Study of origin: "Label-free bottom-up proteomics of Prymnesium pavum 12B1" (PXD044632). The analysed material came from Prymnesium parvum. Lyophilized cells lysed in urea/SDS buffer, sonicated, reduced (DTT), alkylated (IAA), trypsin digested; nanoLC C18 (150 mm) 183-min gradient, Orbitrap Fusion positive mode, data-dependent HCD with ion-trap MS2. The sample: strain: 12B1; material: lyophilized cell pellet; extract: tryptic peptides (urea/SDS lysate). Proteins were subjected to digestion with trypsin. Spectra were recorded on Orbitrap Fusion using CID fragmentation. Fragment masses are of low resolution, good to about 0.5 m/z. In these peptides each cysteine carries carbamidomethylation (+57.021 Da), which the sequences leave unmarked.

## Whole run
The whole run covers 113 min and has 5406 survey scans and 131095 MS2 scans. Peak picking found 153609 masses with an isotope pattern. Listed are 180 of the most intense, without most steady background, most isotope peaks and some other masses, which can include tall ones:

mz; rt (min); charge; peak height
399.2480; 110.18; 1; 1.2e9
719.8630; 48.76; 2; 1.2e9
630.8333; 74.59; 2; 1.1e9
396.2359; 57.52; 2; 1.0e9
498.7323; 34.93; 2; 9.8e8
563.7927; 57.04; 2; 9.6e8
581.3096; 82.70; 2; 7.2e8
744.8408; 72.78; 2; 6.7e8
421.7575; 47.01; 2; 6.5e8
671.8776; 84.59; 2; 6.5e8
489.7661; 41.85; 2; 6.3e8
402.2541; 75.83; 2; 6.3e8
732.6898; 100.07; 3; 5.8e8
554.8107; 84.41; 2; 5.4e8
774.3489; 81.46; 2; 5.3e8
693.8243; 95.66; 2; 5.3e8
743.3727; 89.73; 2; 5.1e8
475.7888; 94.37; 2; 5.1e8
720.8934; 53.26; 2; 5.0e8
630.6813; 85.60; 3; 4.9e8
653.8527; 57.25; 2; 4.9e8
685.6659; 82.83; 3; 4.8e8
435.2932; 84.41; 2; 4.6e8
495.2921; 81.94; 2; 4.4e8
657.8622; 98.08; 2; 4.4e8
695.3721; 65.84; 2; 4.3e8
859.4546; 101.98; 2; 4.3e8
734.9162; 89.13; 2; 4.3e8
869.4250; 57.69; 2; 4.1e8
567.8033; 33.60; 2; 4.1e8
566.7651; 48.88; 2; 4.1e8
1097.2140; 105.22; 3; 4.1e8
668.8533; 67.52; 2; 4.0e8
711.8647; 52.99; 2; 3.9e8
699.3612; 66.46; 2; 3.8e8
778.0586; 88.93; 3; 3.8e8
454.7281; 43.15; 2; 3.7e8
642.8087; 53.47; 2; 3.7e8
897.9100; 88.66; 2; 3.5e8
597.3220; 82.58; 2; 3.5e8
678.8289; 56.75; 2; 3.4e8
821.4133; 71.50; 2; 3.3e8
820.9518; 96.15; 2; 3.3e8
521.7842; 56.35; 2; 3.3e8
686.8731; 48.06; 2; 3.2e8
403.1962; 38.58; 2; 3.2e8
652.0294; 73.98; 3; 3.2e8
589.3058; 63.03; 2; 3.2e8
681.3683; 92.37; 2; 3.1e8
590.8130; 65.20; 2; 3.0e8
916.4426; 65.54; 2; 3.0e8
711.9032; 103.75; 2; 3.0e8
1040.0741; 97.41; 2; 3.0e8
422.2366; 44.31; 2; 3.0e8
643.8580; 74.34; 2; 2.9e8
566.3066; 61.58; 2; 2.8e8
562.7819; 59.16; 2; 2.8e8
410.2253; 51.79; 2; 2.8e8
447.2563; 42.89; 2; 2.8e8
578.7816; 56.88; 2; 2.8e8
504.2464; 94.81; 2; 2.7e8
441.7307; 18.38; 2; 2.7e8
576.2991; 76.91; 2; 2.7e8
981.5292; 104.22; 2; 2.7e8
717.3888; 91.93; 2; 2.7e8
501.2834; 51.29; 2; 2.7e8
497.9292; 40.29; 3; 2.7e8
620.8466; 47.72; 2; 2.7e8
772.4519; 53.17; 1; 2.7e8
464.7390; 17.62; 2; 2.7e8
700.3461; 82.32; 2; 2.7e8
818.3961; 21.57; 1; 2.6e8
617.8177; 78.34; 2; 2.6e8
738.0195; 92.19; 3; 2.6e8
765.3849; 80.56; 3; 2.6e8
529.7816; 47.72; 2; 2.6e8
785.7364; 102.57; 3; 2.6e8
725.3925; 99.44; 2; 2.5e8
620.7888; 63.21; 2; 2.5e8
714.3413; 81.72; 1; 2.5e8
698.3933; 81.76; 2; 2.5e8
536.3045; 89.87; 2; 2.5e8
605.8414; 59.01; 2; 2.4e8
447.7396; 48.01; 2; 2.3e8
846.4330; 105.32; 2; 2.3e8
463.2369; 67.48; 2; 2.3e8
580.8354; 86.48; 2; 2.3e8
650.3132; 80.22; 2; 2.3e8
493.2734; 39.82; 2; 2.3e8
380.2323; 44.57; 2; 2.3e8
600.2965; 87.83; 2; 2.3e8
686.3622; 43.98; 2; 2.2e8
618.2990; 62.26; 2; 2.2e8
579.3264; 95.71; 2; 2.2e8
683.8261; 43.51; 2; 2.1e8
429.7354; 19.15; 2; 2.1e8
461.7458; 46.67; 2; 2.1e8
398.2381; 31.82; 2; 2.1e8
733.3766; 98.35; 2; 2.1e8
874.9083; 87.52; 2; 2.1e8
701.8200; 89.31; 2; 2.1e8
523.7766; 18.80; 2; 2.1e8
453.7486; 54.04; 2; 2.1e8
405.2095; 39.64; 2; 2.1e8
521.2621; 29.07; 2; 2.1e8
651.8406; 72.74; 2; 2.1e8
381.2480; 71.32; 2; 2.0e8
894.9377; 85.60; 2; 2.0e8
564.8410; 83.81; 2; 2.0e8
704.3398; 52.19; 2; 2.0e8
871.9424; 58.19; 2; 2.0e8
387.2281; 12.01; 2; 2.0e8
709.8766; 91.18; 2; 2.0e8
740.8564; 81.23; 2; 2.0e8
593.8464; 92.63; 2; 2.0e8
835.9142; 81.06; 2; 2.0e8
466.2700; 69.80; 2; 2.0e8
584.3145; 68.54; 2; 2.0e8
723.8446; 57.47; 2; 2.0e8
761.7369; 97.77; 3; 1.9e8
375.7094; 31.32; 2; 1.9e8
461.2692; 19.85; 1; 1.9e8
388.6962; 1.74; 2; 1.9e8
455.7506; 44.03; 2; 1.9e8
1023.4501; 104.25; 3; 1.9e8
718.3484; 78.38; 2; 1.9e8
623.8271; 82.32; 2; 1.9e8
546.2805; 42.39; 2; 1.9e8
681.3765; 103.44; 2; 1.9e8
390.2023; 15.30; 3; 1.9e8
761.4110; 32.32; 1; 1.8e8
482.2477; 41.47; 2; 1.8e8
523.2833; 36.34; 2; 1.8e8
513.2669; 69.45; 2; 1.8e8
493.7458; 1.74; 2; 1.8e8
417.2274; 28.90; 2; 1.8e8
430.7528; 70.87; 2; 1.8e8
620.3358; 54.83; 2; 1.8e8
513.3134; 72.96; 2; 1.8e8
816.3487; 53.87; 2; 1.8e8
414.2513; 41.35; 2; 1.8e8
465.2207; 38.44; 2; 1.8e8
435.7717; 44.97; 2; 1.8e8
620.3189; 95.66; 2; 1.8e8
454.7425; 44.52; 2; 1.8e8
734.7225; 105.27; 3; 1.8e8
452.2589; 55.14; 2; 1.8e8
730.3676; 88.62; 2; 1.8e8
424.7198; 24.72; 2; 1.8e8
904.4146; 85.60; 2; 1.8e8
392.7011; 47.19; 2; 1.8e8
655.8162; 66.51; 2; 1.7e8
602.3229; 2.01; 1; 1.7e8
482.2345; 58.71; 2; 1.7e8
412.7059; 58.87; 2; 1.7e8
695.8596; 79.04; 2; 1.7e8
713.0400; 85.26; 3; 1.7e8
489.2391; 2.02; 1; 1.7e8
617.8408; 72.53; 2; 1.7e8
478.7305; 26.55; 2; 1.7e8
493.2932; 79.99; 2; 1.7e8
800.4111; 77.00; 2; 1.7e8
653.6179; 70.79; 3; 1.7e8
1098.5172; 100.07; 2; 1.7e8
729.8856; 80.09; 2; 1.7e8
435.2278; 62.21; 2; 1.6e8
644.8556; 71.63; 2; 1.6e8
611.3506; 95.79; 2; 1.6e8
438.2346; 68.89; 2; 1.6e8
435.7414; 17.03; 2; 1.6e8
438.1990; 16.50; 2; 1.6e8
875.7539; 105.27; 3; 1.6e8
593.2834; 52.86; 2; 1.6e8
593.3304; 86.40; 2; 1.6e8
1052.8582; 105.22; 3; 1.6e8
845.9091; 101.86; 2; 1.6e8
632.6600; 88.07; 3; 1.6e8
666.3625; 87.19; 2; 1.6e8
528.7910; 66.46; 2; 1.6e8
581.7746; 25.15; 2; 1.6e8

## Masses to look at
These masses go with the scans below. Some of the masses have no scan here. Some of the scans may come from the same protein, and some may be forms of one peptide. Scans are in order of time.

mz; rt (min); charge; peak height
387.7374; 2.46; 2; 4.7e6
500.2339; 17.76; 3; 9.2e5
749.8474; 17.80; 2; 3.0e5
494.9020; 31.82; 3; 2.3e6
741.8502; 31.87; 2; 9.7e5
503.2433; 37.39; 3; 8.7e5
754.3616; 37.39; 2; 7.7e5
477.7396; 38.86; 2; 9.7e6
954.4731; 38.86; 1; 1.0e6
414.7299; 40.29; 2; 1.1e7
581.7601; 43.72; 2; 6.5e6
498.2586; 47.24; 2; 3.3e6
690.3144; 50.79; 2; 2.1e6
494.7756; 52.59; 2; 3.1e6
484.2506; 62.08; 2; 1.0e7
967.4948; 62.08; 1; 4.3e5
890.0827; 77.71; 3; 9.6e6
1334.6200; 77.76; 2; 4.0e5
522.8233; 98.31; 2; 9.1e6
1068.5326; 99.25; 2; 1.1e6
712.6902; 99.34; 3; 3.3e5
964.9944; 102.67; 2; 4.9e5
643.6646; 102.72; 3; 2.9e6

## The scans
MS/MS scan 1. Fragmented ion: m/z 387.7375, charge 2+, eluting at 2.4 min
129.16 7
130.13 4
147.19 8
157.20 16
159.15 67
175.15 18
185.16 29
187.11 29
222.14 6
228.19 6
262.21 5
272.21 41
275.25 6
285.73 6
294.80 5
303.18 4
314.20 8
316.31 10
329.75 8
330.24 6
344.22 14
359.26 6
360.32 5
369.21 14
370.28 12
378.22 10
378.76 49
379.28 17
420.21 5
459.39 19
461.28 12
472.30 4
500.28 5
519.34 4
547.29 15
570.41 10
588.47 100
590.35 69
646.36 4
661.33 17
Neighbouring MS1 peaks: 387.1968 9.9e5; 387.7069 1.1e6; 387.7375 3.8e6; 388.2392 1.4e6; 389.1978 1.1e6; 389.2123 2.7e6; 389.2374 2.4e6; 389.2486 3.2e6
Interpreted peaks:
y(1): 147.19
y(2): 275.25
y(4): 459.39
y(5): 588.47
y(5)++: 294.80
y(6)++: 344.22
b(2): 187.11
b(3): 316.31
b(5): 500.28
y(1)-H2O: 129.16
y(5)-H2O: 570.41
b(4)-H2O: 369.21
a(2): 159.15
a(4): 359.26
a(5): 472.30
parent-H2O++: 378.76
Match: SVEAIKK [0.70]; alternatively another sequence or form [0.30]

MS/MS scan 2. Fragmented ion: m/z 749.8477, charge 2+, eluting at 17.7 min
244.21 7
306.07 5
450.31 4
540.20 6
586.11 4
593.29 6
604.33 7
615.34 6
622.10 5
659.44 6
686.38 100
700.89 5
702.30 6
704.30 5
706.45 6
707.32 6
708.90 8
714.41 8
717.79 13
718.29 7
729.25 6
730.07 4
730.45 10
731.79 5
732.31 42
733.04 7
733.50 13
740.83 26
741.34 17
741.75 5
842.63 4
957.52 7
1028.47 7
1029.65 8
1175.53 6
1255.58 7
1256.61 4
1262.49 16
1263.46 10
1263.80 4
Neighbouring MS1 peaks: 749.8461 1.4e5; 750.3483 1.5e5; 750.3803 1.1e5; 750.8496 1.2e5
Interpreted peaks:
y(2): 244.21
y(6): 615.34
y(7): 729.25
y(9): 957.52
y(10): 1028.47
y(11): 1175.53
y(12): 1262.49
b(12): 1255.58
y(5)-H2O: 540.20
b(3)-H2O: 306.07
parent-H2O++: 740.83
b(12) iso1: 1256.61
y(12) iso1: 1263.46
Match: VHSM(ox)ADINGEGQPK [0.99]

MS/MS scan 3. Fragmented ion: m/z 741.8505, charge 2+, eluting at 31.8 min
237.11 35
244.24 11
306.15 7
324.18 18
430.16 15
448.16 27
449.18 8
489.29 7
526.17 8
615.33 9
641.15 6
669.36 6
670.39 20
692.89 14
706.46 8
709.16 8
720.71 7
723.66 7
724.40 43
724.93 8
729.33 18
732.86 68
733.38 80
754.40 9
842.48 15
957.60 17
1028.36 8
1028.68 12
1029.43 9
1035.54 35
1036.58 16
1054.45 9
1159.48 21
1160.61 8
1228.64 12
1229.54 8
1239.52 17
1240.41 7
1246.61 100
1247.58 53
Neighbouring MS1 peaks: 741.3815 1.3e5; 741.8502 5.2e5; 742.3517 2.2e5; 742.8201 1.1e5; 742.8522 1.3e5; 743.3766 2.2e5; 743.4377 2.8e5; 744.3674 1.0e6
Against scan 2, this peptide measures about 15.99 Da lighter. Recurring here: scan 2's y(2), y(6), y(7), y(9) and y(10). Shifted by that mass: that scan's b(12) to 1239.52, y(11) to 1159.48, y(12) to 1246.61.
Interpreted peaks:
y(2): 244.24
y(6): 615.33
y(7): 729.33
y(8): 842.48
y(9): 957.60
y(10): 1028.68
y(11): 1159.48
y(12): 1246.61
b(2): 237.11
b(3): 324.18
b(5): 526.17
b(6): 641.15
b(7): 754.40
b(10): 1054.45
b(12): 1239.52
y(12)-H2O: 1228.64
b(3)-H2O: 306.15
parent-H2O++: 732.86
y(11) iso1: 1160.61
b(12) iso1: 1240.41
y(12) iso1: 1247.58
Match: VHSMADINGEGQPK [0.99]

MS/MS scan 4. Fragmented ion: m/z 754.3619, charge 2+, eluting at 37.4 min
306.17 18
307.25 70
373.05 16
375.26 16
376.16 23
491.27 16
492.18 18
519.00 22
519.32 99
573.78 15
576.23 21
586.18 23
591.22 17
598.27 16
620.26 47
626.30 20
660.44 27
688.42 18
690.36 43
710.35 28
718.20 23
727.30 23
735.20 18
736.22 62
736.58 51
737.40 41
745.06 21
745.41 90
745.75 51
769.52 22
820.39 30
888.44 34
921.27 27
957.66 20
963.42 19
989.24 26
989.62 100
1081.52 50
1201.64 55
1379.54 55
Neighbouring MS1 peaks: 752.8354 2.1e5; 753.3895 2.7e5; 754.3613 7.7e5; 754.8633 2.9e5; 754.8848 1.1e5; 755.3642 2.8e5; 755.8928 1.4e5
Interpreted peaks:
y(2): 307.25
y(4): 519.32
y(5): 620.26
y(7): 820.39
y(8): 921.27
y(9): 1081.52
y(10)++: 598.27
y(12): 1379.54
y(12)++: 690.36
b(6): 688.42
b(8): 888.44
b(9): 989.62
b(11): 1201.64
a(6): 660.44
parent-H2O++: 745.41
Match: KGQLCTSLTPDCK [0.99]

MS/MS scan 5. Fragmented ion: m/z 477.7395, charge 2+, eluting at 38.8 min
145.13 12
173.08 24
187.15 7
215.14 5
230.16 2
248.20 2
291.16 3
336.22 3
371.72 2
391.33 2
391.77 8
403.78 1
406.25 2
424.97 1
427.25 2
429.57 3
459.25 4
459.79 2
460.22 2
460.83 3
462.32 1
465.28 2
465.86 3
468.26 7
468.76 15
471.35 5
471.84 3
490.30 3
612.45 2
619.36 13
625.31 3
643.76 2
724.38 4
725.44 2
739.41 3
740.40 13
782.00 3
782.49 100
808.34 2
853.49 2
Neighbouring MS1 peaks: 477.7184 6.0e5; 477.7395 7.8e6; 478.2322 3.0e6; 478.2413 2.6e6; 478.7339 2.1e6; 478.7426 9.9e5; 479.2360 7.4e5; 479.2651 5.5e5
Interpreted peaks:
y(2): 248.20
y(4): 490.30
y(5): 619.36
y(6): 782.49
y(6)++: 391.77
y(7): 853.49
y(7)++: 427.25
b(2): 173.08
b(3): 336.22
b(4): 465.28
b(7): 808.34
y(2)-H2O: 230.16
a(2): 145.13
parent-H2O++: 468.76
Match: TAYEELTK [0.99]

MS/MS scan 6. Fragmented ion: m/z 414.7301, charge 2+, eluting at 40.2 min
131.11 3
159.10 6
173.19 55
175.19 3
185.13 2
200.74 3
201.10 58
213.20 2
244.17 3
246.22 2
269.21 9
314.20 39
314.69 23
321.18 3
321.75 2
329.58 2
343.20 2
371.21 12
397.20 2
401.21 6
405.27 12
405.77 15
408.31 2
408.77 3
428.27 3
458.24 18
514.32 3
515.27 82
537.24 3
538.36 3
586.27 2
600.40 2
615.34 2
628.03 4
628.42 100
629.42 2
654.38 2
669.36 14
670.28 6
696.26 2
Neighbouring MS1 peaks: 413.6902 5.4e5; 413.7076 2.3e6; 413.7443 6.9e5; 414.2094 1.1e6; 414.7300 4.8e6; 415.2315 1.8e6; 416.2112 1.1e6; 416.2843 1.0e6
Interpreted peaks:
y(1): 175.19
y(3): 401.21
y(4): 458.24
y(5): 515.27
y(6): 628.42
y(6)++: 314.69
b(2): 201.10
b(3): 314.20
b(4): 371.21
b(5): 428.27
b(7): 654.38
a(2): 173.19
parent-H2O++: 405.77
y(6) iso1: 629.42
Match: SLLGGPER [0.80]; alternatively another sequence or form [0.20]

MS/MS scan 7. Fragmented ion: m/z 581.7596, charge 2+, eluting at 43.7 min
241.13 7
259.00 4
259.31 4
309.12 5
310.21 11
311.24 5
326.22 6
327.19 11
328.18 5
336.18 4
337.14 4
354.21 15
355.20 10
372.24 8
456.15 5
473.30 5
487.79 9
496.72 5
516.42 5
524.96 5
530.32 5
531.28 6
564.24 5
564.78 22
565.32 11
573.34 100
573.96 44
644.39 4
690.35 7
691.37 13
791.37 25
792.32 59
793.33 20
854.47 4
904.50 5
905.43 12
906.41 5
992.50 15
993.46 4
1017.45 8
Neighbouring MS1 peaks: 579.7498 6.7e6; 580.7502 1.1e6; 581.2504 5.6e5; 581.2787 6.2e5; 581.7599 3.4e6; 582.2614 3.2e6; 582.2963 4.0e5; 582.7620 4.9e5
Interpreted peaks:
y(2): 310.21
y(4): 530.32
y(6): 791.37
y(7): 904.50
b(4): 372.24
b(3)-H2O: 241.13
b(4)-H2O: 354.21
Match: GNSITCGYYK [0.99]

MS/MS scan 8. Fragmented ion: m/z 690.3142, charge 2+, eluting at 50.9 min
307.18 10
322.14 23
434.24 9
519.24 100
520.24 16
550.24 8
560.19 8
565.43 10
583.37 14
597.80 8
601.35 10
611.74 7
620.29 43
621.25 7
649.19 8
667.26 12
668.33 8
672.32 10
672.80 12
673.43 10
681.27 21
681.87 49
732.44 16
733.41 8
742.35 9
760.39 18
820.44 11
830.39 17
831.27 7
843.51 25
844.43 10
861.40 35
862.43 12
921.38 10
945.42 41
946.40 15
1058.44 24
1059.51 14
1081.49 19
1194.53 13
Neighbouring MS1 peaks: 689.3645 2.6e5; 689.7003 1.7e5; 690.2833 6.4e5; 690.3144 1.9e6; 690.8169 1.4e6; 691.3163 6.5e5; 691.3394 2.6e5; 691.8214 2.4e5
Against scan 4, the neutral mass is about 128.10 Da lighter. Recurring here: scan 4's y(2), y(4), y(5), y(7), y(8), y(9) and y(10)++. Shifted by that mass: scan 4's b(6) to 560.19 (b(5) here), b(8) to 760.39 (b(7) here), b(9) to 861.40 (b(8) here).
Interpreted peaks:
y(2): 307.18
y(4): 519.24
y(5): 620.29
y(6): 733.41
y(7): 820.44
y(8): 921.38
y(9): 1081.49
y(10): 1194.53
y(10)++: 597.80
b(5): 560.19
b(7): 760.39
b(8): 861.40
b(7)-H2O: 742.35
b(8)-H2O: 843.51
parent-H2O++: 681.27
y(4) iso1: 520.24
y(5) iso1: 621.25
b(8) iso1: 862.43
Match: GQLCTSLTPDCK [0.99]

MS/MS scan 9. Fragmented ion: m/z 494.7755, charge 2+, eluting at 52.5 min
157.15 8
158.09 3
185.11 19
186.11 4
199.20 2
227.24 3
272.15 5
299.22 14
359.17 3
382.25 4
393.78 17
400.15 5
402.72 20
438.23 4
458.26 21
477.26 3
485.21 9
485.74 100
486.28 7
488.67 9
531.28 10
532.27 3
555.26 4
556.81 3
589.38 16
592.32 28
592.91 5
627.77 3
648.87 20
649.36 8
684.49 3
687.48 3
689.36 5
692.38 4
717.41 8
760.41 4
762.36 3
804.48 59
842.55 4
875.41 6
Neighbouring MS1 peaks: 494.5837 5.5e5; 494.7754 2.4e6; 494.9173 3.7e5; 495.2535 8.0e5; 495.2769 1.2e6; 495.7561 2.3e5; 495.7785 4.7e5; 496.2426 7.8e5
Interpreted peaks:
y(4): 458.26
y(5): 589.38
y(6): 717.41
y(6)++: 359.17
y(7): 804.48
y(7)++: 402.72
y(8): 875.41
y(8)++: 438.23
b(2): 185.11
b(3): 272.15
b(4): 400.15
b(5): 531.28
b(8): 842.55
y(7)-H2O++: 393.78
b(4)-H2O: 382.25
a(2): 157.15
parent-H2O++: 485.74
b(5) iso1: 532.27
Match: LASQMPTLK [0.99]

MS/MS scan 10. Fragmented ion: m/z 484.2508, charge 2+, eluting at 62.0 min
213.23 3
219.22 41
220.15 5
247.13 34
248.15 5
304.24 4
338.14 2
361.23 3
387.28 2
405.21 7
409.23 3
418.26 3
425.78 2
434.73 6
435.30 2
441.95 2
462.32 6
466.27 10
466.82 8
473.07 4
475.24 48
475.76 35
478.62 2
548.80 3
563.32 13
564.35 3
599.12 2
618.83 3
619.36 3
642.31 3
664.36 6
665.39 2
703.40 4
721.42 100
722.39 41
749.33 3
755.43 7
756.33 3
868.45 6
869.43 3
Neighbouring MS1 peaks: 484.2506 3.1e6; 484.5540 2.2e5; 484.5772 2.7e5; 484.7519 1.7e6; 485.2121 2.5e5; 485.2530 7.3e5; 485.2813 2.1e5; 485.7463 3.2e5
Interpreted peaks:
y(2): 361.23
y(3): 462.32
y(4): 563.32
y(5): 664.36
y(6): 721.42
y(7): 868.45
y(7)++: 434.73
b(2): 247.13
b(3): 304.24
b(4): 405.21
y(6)-H2O: 703.40
b(4)-H2O: 387.28
a(2): 219.22
parent-H2O++: 475.24
y(4) iso1: 564.35
y(5) iso1: 665.39
y(6) iso1: 722.39
y(7) iso1: 869.43
Match: VFGTTTWR [0.99]

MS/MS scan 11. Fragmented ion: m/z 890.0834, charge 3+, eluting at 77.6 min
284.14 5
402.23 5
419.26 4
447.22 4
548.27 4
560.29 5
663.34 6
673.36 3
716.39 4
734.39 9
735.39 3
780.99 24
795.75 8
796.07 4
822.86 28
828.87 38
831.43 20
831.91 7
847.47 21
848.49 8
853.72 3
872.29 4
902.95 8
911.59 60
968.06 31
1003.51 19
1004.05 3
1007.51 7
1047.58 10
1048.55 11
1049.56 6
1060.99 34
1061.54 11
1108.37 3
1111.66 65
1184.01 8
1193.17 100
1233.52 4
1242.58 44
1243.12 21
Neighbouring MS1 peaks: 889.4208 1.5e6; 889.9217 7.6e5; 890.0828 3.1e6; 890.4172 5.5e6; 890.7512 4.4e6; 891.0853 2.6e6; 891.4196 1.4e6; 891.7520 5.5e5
Interpreted peaks:
y(4): 402.23
y(6): 560.29
y(7): 673.36
y(14)++: 780.99
y(15)++: 831.43
y(16)++: 911.59
y(17)++: 968.06
y(18)++: 1003.51
y(19)++: 1060.99
y(20)++: 1111.66
y(21)++: 1193.17
y(21)+++: 795.75
y(22)++: 1242.58
y(22)+++: 828.87
b(3): 284.14
b(4): 447.22
b(5): 548.27
b(6): 663.34
b(7): 734.39
b(8): 847.47
b(9): 1007.51
b(10): 1108.37
y(21)-H2O++: 1184.01
b(7)-H2O: 716.39
a(4): 419.26
b(7) iso1: 735.39
b(8) iso1: 848.49
Match: AIVYTDAICTPEECKEDLSAPASK [0.99]

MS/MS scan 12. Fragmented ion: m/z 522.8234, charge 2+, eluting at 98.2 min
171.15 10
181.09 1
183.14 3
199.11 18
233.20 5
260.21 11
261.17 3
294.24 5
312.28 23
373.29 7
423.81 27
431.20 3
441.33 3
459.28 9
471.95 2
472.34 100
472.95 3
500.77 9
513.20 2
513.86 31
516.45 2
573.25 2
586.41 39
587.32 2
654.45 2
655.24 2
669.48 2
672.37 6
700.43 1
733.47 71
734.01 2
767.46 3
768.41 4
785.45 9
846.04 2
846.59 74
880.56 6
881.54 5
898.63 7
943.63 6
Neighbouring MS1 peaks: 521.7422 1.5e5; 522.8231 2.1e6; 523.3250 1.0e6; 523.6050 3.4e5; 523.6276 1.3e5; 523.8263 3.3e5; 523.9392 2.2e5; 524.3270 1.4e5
Interpreted peaks:
y(2): 260.21
y(3): 373.29
y(4): 472.34
y(5): 586.41
y(6): 733.47
y(7): 846.59
y(7)++: 423.81
y(8): 943.63
b(2): 199.11
b(3): 312.28
b(4): 459.28
b(5): 573.25
b(6): 672.37
b(7): 785.45
b(8): 898.63
b(2)-H2O: 181.09
b(3)-H2O: 294.24
b(4)-H2O: 441.33
b(6)-H2O: 654.45
b(7)-H2O: 767.46
b(7)-NH3: 768.41
b(8)-H2O: 880.56
a(2): 171.15
a(4): 431.20
parent-H2O++: 513.86
y(5) iso1: 587.32
Match: TPLFNVLLK [0.99]

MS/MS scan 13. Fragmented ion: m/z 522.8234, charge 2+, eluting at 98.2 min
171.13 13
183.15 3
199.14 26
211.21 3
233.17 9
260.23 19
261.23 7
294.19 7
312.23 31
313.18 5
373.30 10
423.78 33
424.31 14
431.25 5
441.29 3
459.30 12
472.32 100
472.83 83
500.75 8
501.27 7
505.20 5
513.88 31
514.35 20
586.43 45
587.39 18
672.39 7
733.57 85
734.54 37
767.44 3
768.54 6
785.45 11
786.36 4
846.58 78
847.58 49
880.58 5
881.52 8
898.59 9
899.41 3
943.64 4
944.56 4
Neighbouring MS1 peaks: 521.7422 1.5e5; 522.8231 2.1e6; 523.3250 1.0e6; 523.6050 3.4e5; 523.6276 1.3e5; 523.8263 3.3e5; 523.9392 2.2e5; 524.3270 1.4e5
Same precursor as scan 12 and at about the same time. Recurring here: scan 12's y(2), y(3), y(4), y(5), y(6), y(7), y(7)++ and y(8).
Interpreted peaks:
y(2): 260.23
y(3): 373.30
y(4): 472.32
y(5): 586.43
y(6): 733.57
y(7): 846.58
y(7)++: 423.78
y(8): 943.64
b(2): 199.14
b(3): 312.23
b(4): 459.30
b(6): 672.39
b(7): 785.45
b(8): 898.59
b(3)-H2O: 294.19
b(4)-H2O: 441.29
b(7)-H2O: 767.44
b(7)-NH3: 768.54
b(8)-H2O: 880.58
b(8)-NH3: 881.52
a(2): 171.13
a(4): 431.25
parent-H2O++: 513.88
y(5) iso1: 587.39
y(6) iso1: 734.54
b(7) iso1: 786.36
y(7) iso1: 847.58
b(8) iso1: 899.41
Match: TPLFNVLLK [0.99]

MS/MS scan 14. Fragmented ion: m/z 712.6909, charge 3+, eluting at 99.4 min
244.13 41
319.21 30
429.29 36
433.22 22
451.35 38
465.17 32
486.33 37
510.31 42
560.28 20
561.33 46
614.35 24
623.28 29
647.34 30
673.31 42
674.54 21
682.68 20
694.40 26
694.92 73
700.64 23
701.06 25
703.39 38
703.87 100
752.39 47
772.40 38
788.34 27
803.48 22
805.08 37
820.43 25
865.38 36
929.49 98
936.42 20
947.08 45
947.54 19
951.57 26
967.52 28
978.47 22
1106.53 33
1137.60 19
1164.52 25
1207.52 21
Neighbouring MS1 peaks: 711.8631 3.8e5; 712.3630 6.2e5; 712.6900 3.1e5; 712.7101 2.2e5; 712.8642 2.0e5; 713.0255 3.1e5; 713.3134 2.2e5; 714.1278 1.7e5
Interpreted peaks:
y(2): 244.13
y(9): 929.49
y(14)++: 788.34
y(18)++: 951.57
b(4): 433.22
b(6): 561.33
b(8): 803.48
b(11): 1207.52
b(13)++: 703.39
b(18)++: 947.08
b(13)-H2O++: 694.40
Match: AYPTGALEEFQPTLM(ox)AGVPK [0.90]

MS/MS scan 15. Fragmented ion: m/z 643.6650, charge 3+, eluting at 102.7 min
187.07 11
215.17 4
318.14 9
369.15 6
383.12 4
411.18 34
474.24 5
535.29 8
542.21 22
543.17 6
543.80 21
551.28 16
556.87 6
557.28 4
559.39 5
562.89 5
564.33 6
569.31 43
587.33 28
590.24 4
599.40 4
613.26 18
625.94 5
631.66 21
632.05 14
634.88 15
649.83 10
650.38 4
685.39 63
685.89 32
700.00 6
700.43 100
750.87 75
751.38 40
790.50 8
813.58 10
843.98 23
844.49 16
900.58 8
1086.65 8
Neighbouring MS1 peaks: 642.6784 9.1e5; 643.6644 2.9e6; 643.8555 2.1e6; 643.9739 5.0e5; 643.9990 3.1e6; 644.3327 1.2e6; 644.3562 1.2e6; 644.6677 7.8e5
Interpreted peaks:
y(7)++: 369.15
y(11)++: 535.29
y(12)++: 599.40
y(13)++: 649.83
y(14)++: 685.39
y(15)++: 750.87
y(17)++: 843.98
y(18)++: 900.58
b(4)-H2O: 411.18
b(5)-H2O: 542.21
b(6)-H2O: 613.26
b(11)-H2O++: 559.39
b(5)-H2O iso1: 543.17
Match: ELGEMATQFGAGLVHLGAK [0.90]

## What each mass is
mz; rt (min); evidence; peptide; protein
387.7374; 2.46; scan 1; SVEAIKK (uncertain); AMP-dependent synthetase/ligase domain-containing protein (A0AB34JMP8), if the peptide is right
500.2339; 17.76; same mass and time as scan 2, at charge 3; VHSM(ox)ADINGEGQPK; AMP-dependent synthetase/ligase domain-containing protein (A0AB34JMP8)
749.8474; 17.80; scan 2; VHSM(ox)ADINGEGQPK; AMP-dependent synthetase/ligase domain-containing protein (A0AB34JMP8)
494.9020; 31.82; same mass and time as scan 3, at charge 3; VHSMADINGEGQPK; AMP-dependent synthetase/ligase domain-containing protein (A0AB34JMP8)
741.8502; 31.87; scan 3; VHSMADINGEGQPK; AMP-dependent synthetase/ligase domain-containing protein (A0AB34JMP8)
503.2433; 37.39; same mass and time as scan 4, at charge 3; KGQLCTSLTPDCK; AMP-dependent synthetase/ligase domain-containing protein (A0AB34JMP8)
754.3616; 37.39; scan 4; KGQLCTSLTPDCK; AMP-dependent synthetase/ligase domain-containing protein (A0AB34JMP8)
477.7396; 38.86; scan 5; TAYEELTK; AMP-dependent synthetase/ligase domain-containing protein (A0AB34JMP8)
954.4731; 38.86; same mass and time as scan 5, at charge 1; TAYEELTK; AMP-dependent synthetase/ligase domain-containing protein (A0AB34JMP8)
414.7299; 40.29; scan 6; SLLGGPER (uncertain); AMP-dependent synthetase/ligase domain-containing protein (A0AB34JMP8), if the peptide is right
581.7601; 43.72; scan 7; GNSITCGYYK; AMP-dependent synthetase/ligase domain-containing protein (A0AB34JMP8)
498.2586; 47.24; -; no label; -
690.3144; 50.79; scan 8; GQLCTSLTPDCK; AMP-dependent synthetase/ligase domain-containing protein (A0AB34JMP8)
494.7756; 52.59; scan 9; LASQMPTLK; AMP-dependent synthetase/ligase domain-containing protein (A0AB34JMP8)
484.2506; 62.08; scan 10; VFGTTTWR; AMP-dependent synthetase/ligase domain-containing protein (A0AB34JMP8)
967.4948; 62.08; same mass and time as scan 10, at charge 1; VFGTTTWR; AMP-dependent synthetase/ligase domain-containing protein (A0AB34JMP8)
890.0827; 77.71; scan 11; AIVYTDAICTPEECKEDLSAPASK; AMP-dependent synthetase/ligase domain-containing protein (A0AB34JMP8)
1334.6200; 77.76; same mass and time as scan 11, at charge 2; AIVYTDAICTPEECKEDLSAPASK; AMP-dependent synthetase/ligase domain-containing protein (A0AB34JMP8)
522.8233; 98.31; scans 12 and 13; TPLFNVLLK; AMP-dependent synthetase/ligase domain-containing protein (A0AB34JMP8)
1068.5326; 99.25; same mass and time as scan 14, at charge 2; AYPTGALEEFQPTLM(ox)AGVPK; AMP-dependent synthetase/ligase domain-containing protein (A0AB34JMP8)
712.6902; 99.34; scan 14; AYPTGALEEFQPTLM(ox)AGVPK; AMP-dependent synthetase/ligase domain-containing protein (A0AB34JMP8)
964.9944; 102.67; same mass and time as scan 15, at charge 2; ELGEMATQFGAGLVHLGAK; AMP-dependent synthetase/ligase domain-containing protein (A0AB34JMP8)
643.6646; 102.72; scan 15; ELGEMATQFGAGLVHLGAK; AMP-dependent synthetase/ligase domain-containing protein (A0AB34JMP8)

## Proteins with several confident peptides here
- Scans 2, 3, 4, 5, 7, 8, 9, 10, 11, 12, 13, 14 and 15: 11 peptides of AMP-dependent synthetase/ligase domain-containing protein (AB1Y20_017771, A0AB34JMP8). These scans cover residues 92-105, 117-137, 168-175, 179-197, 272-304, 420-439, 480-488 and 597-606 of its 788 residues. Scans 1 and 6 may belong here too.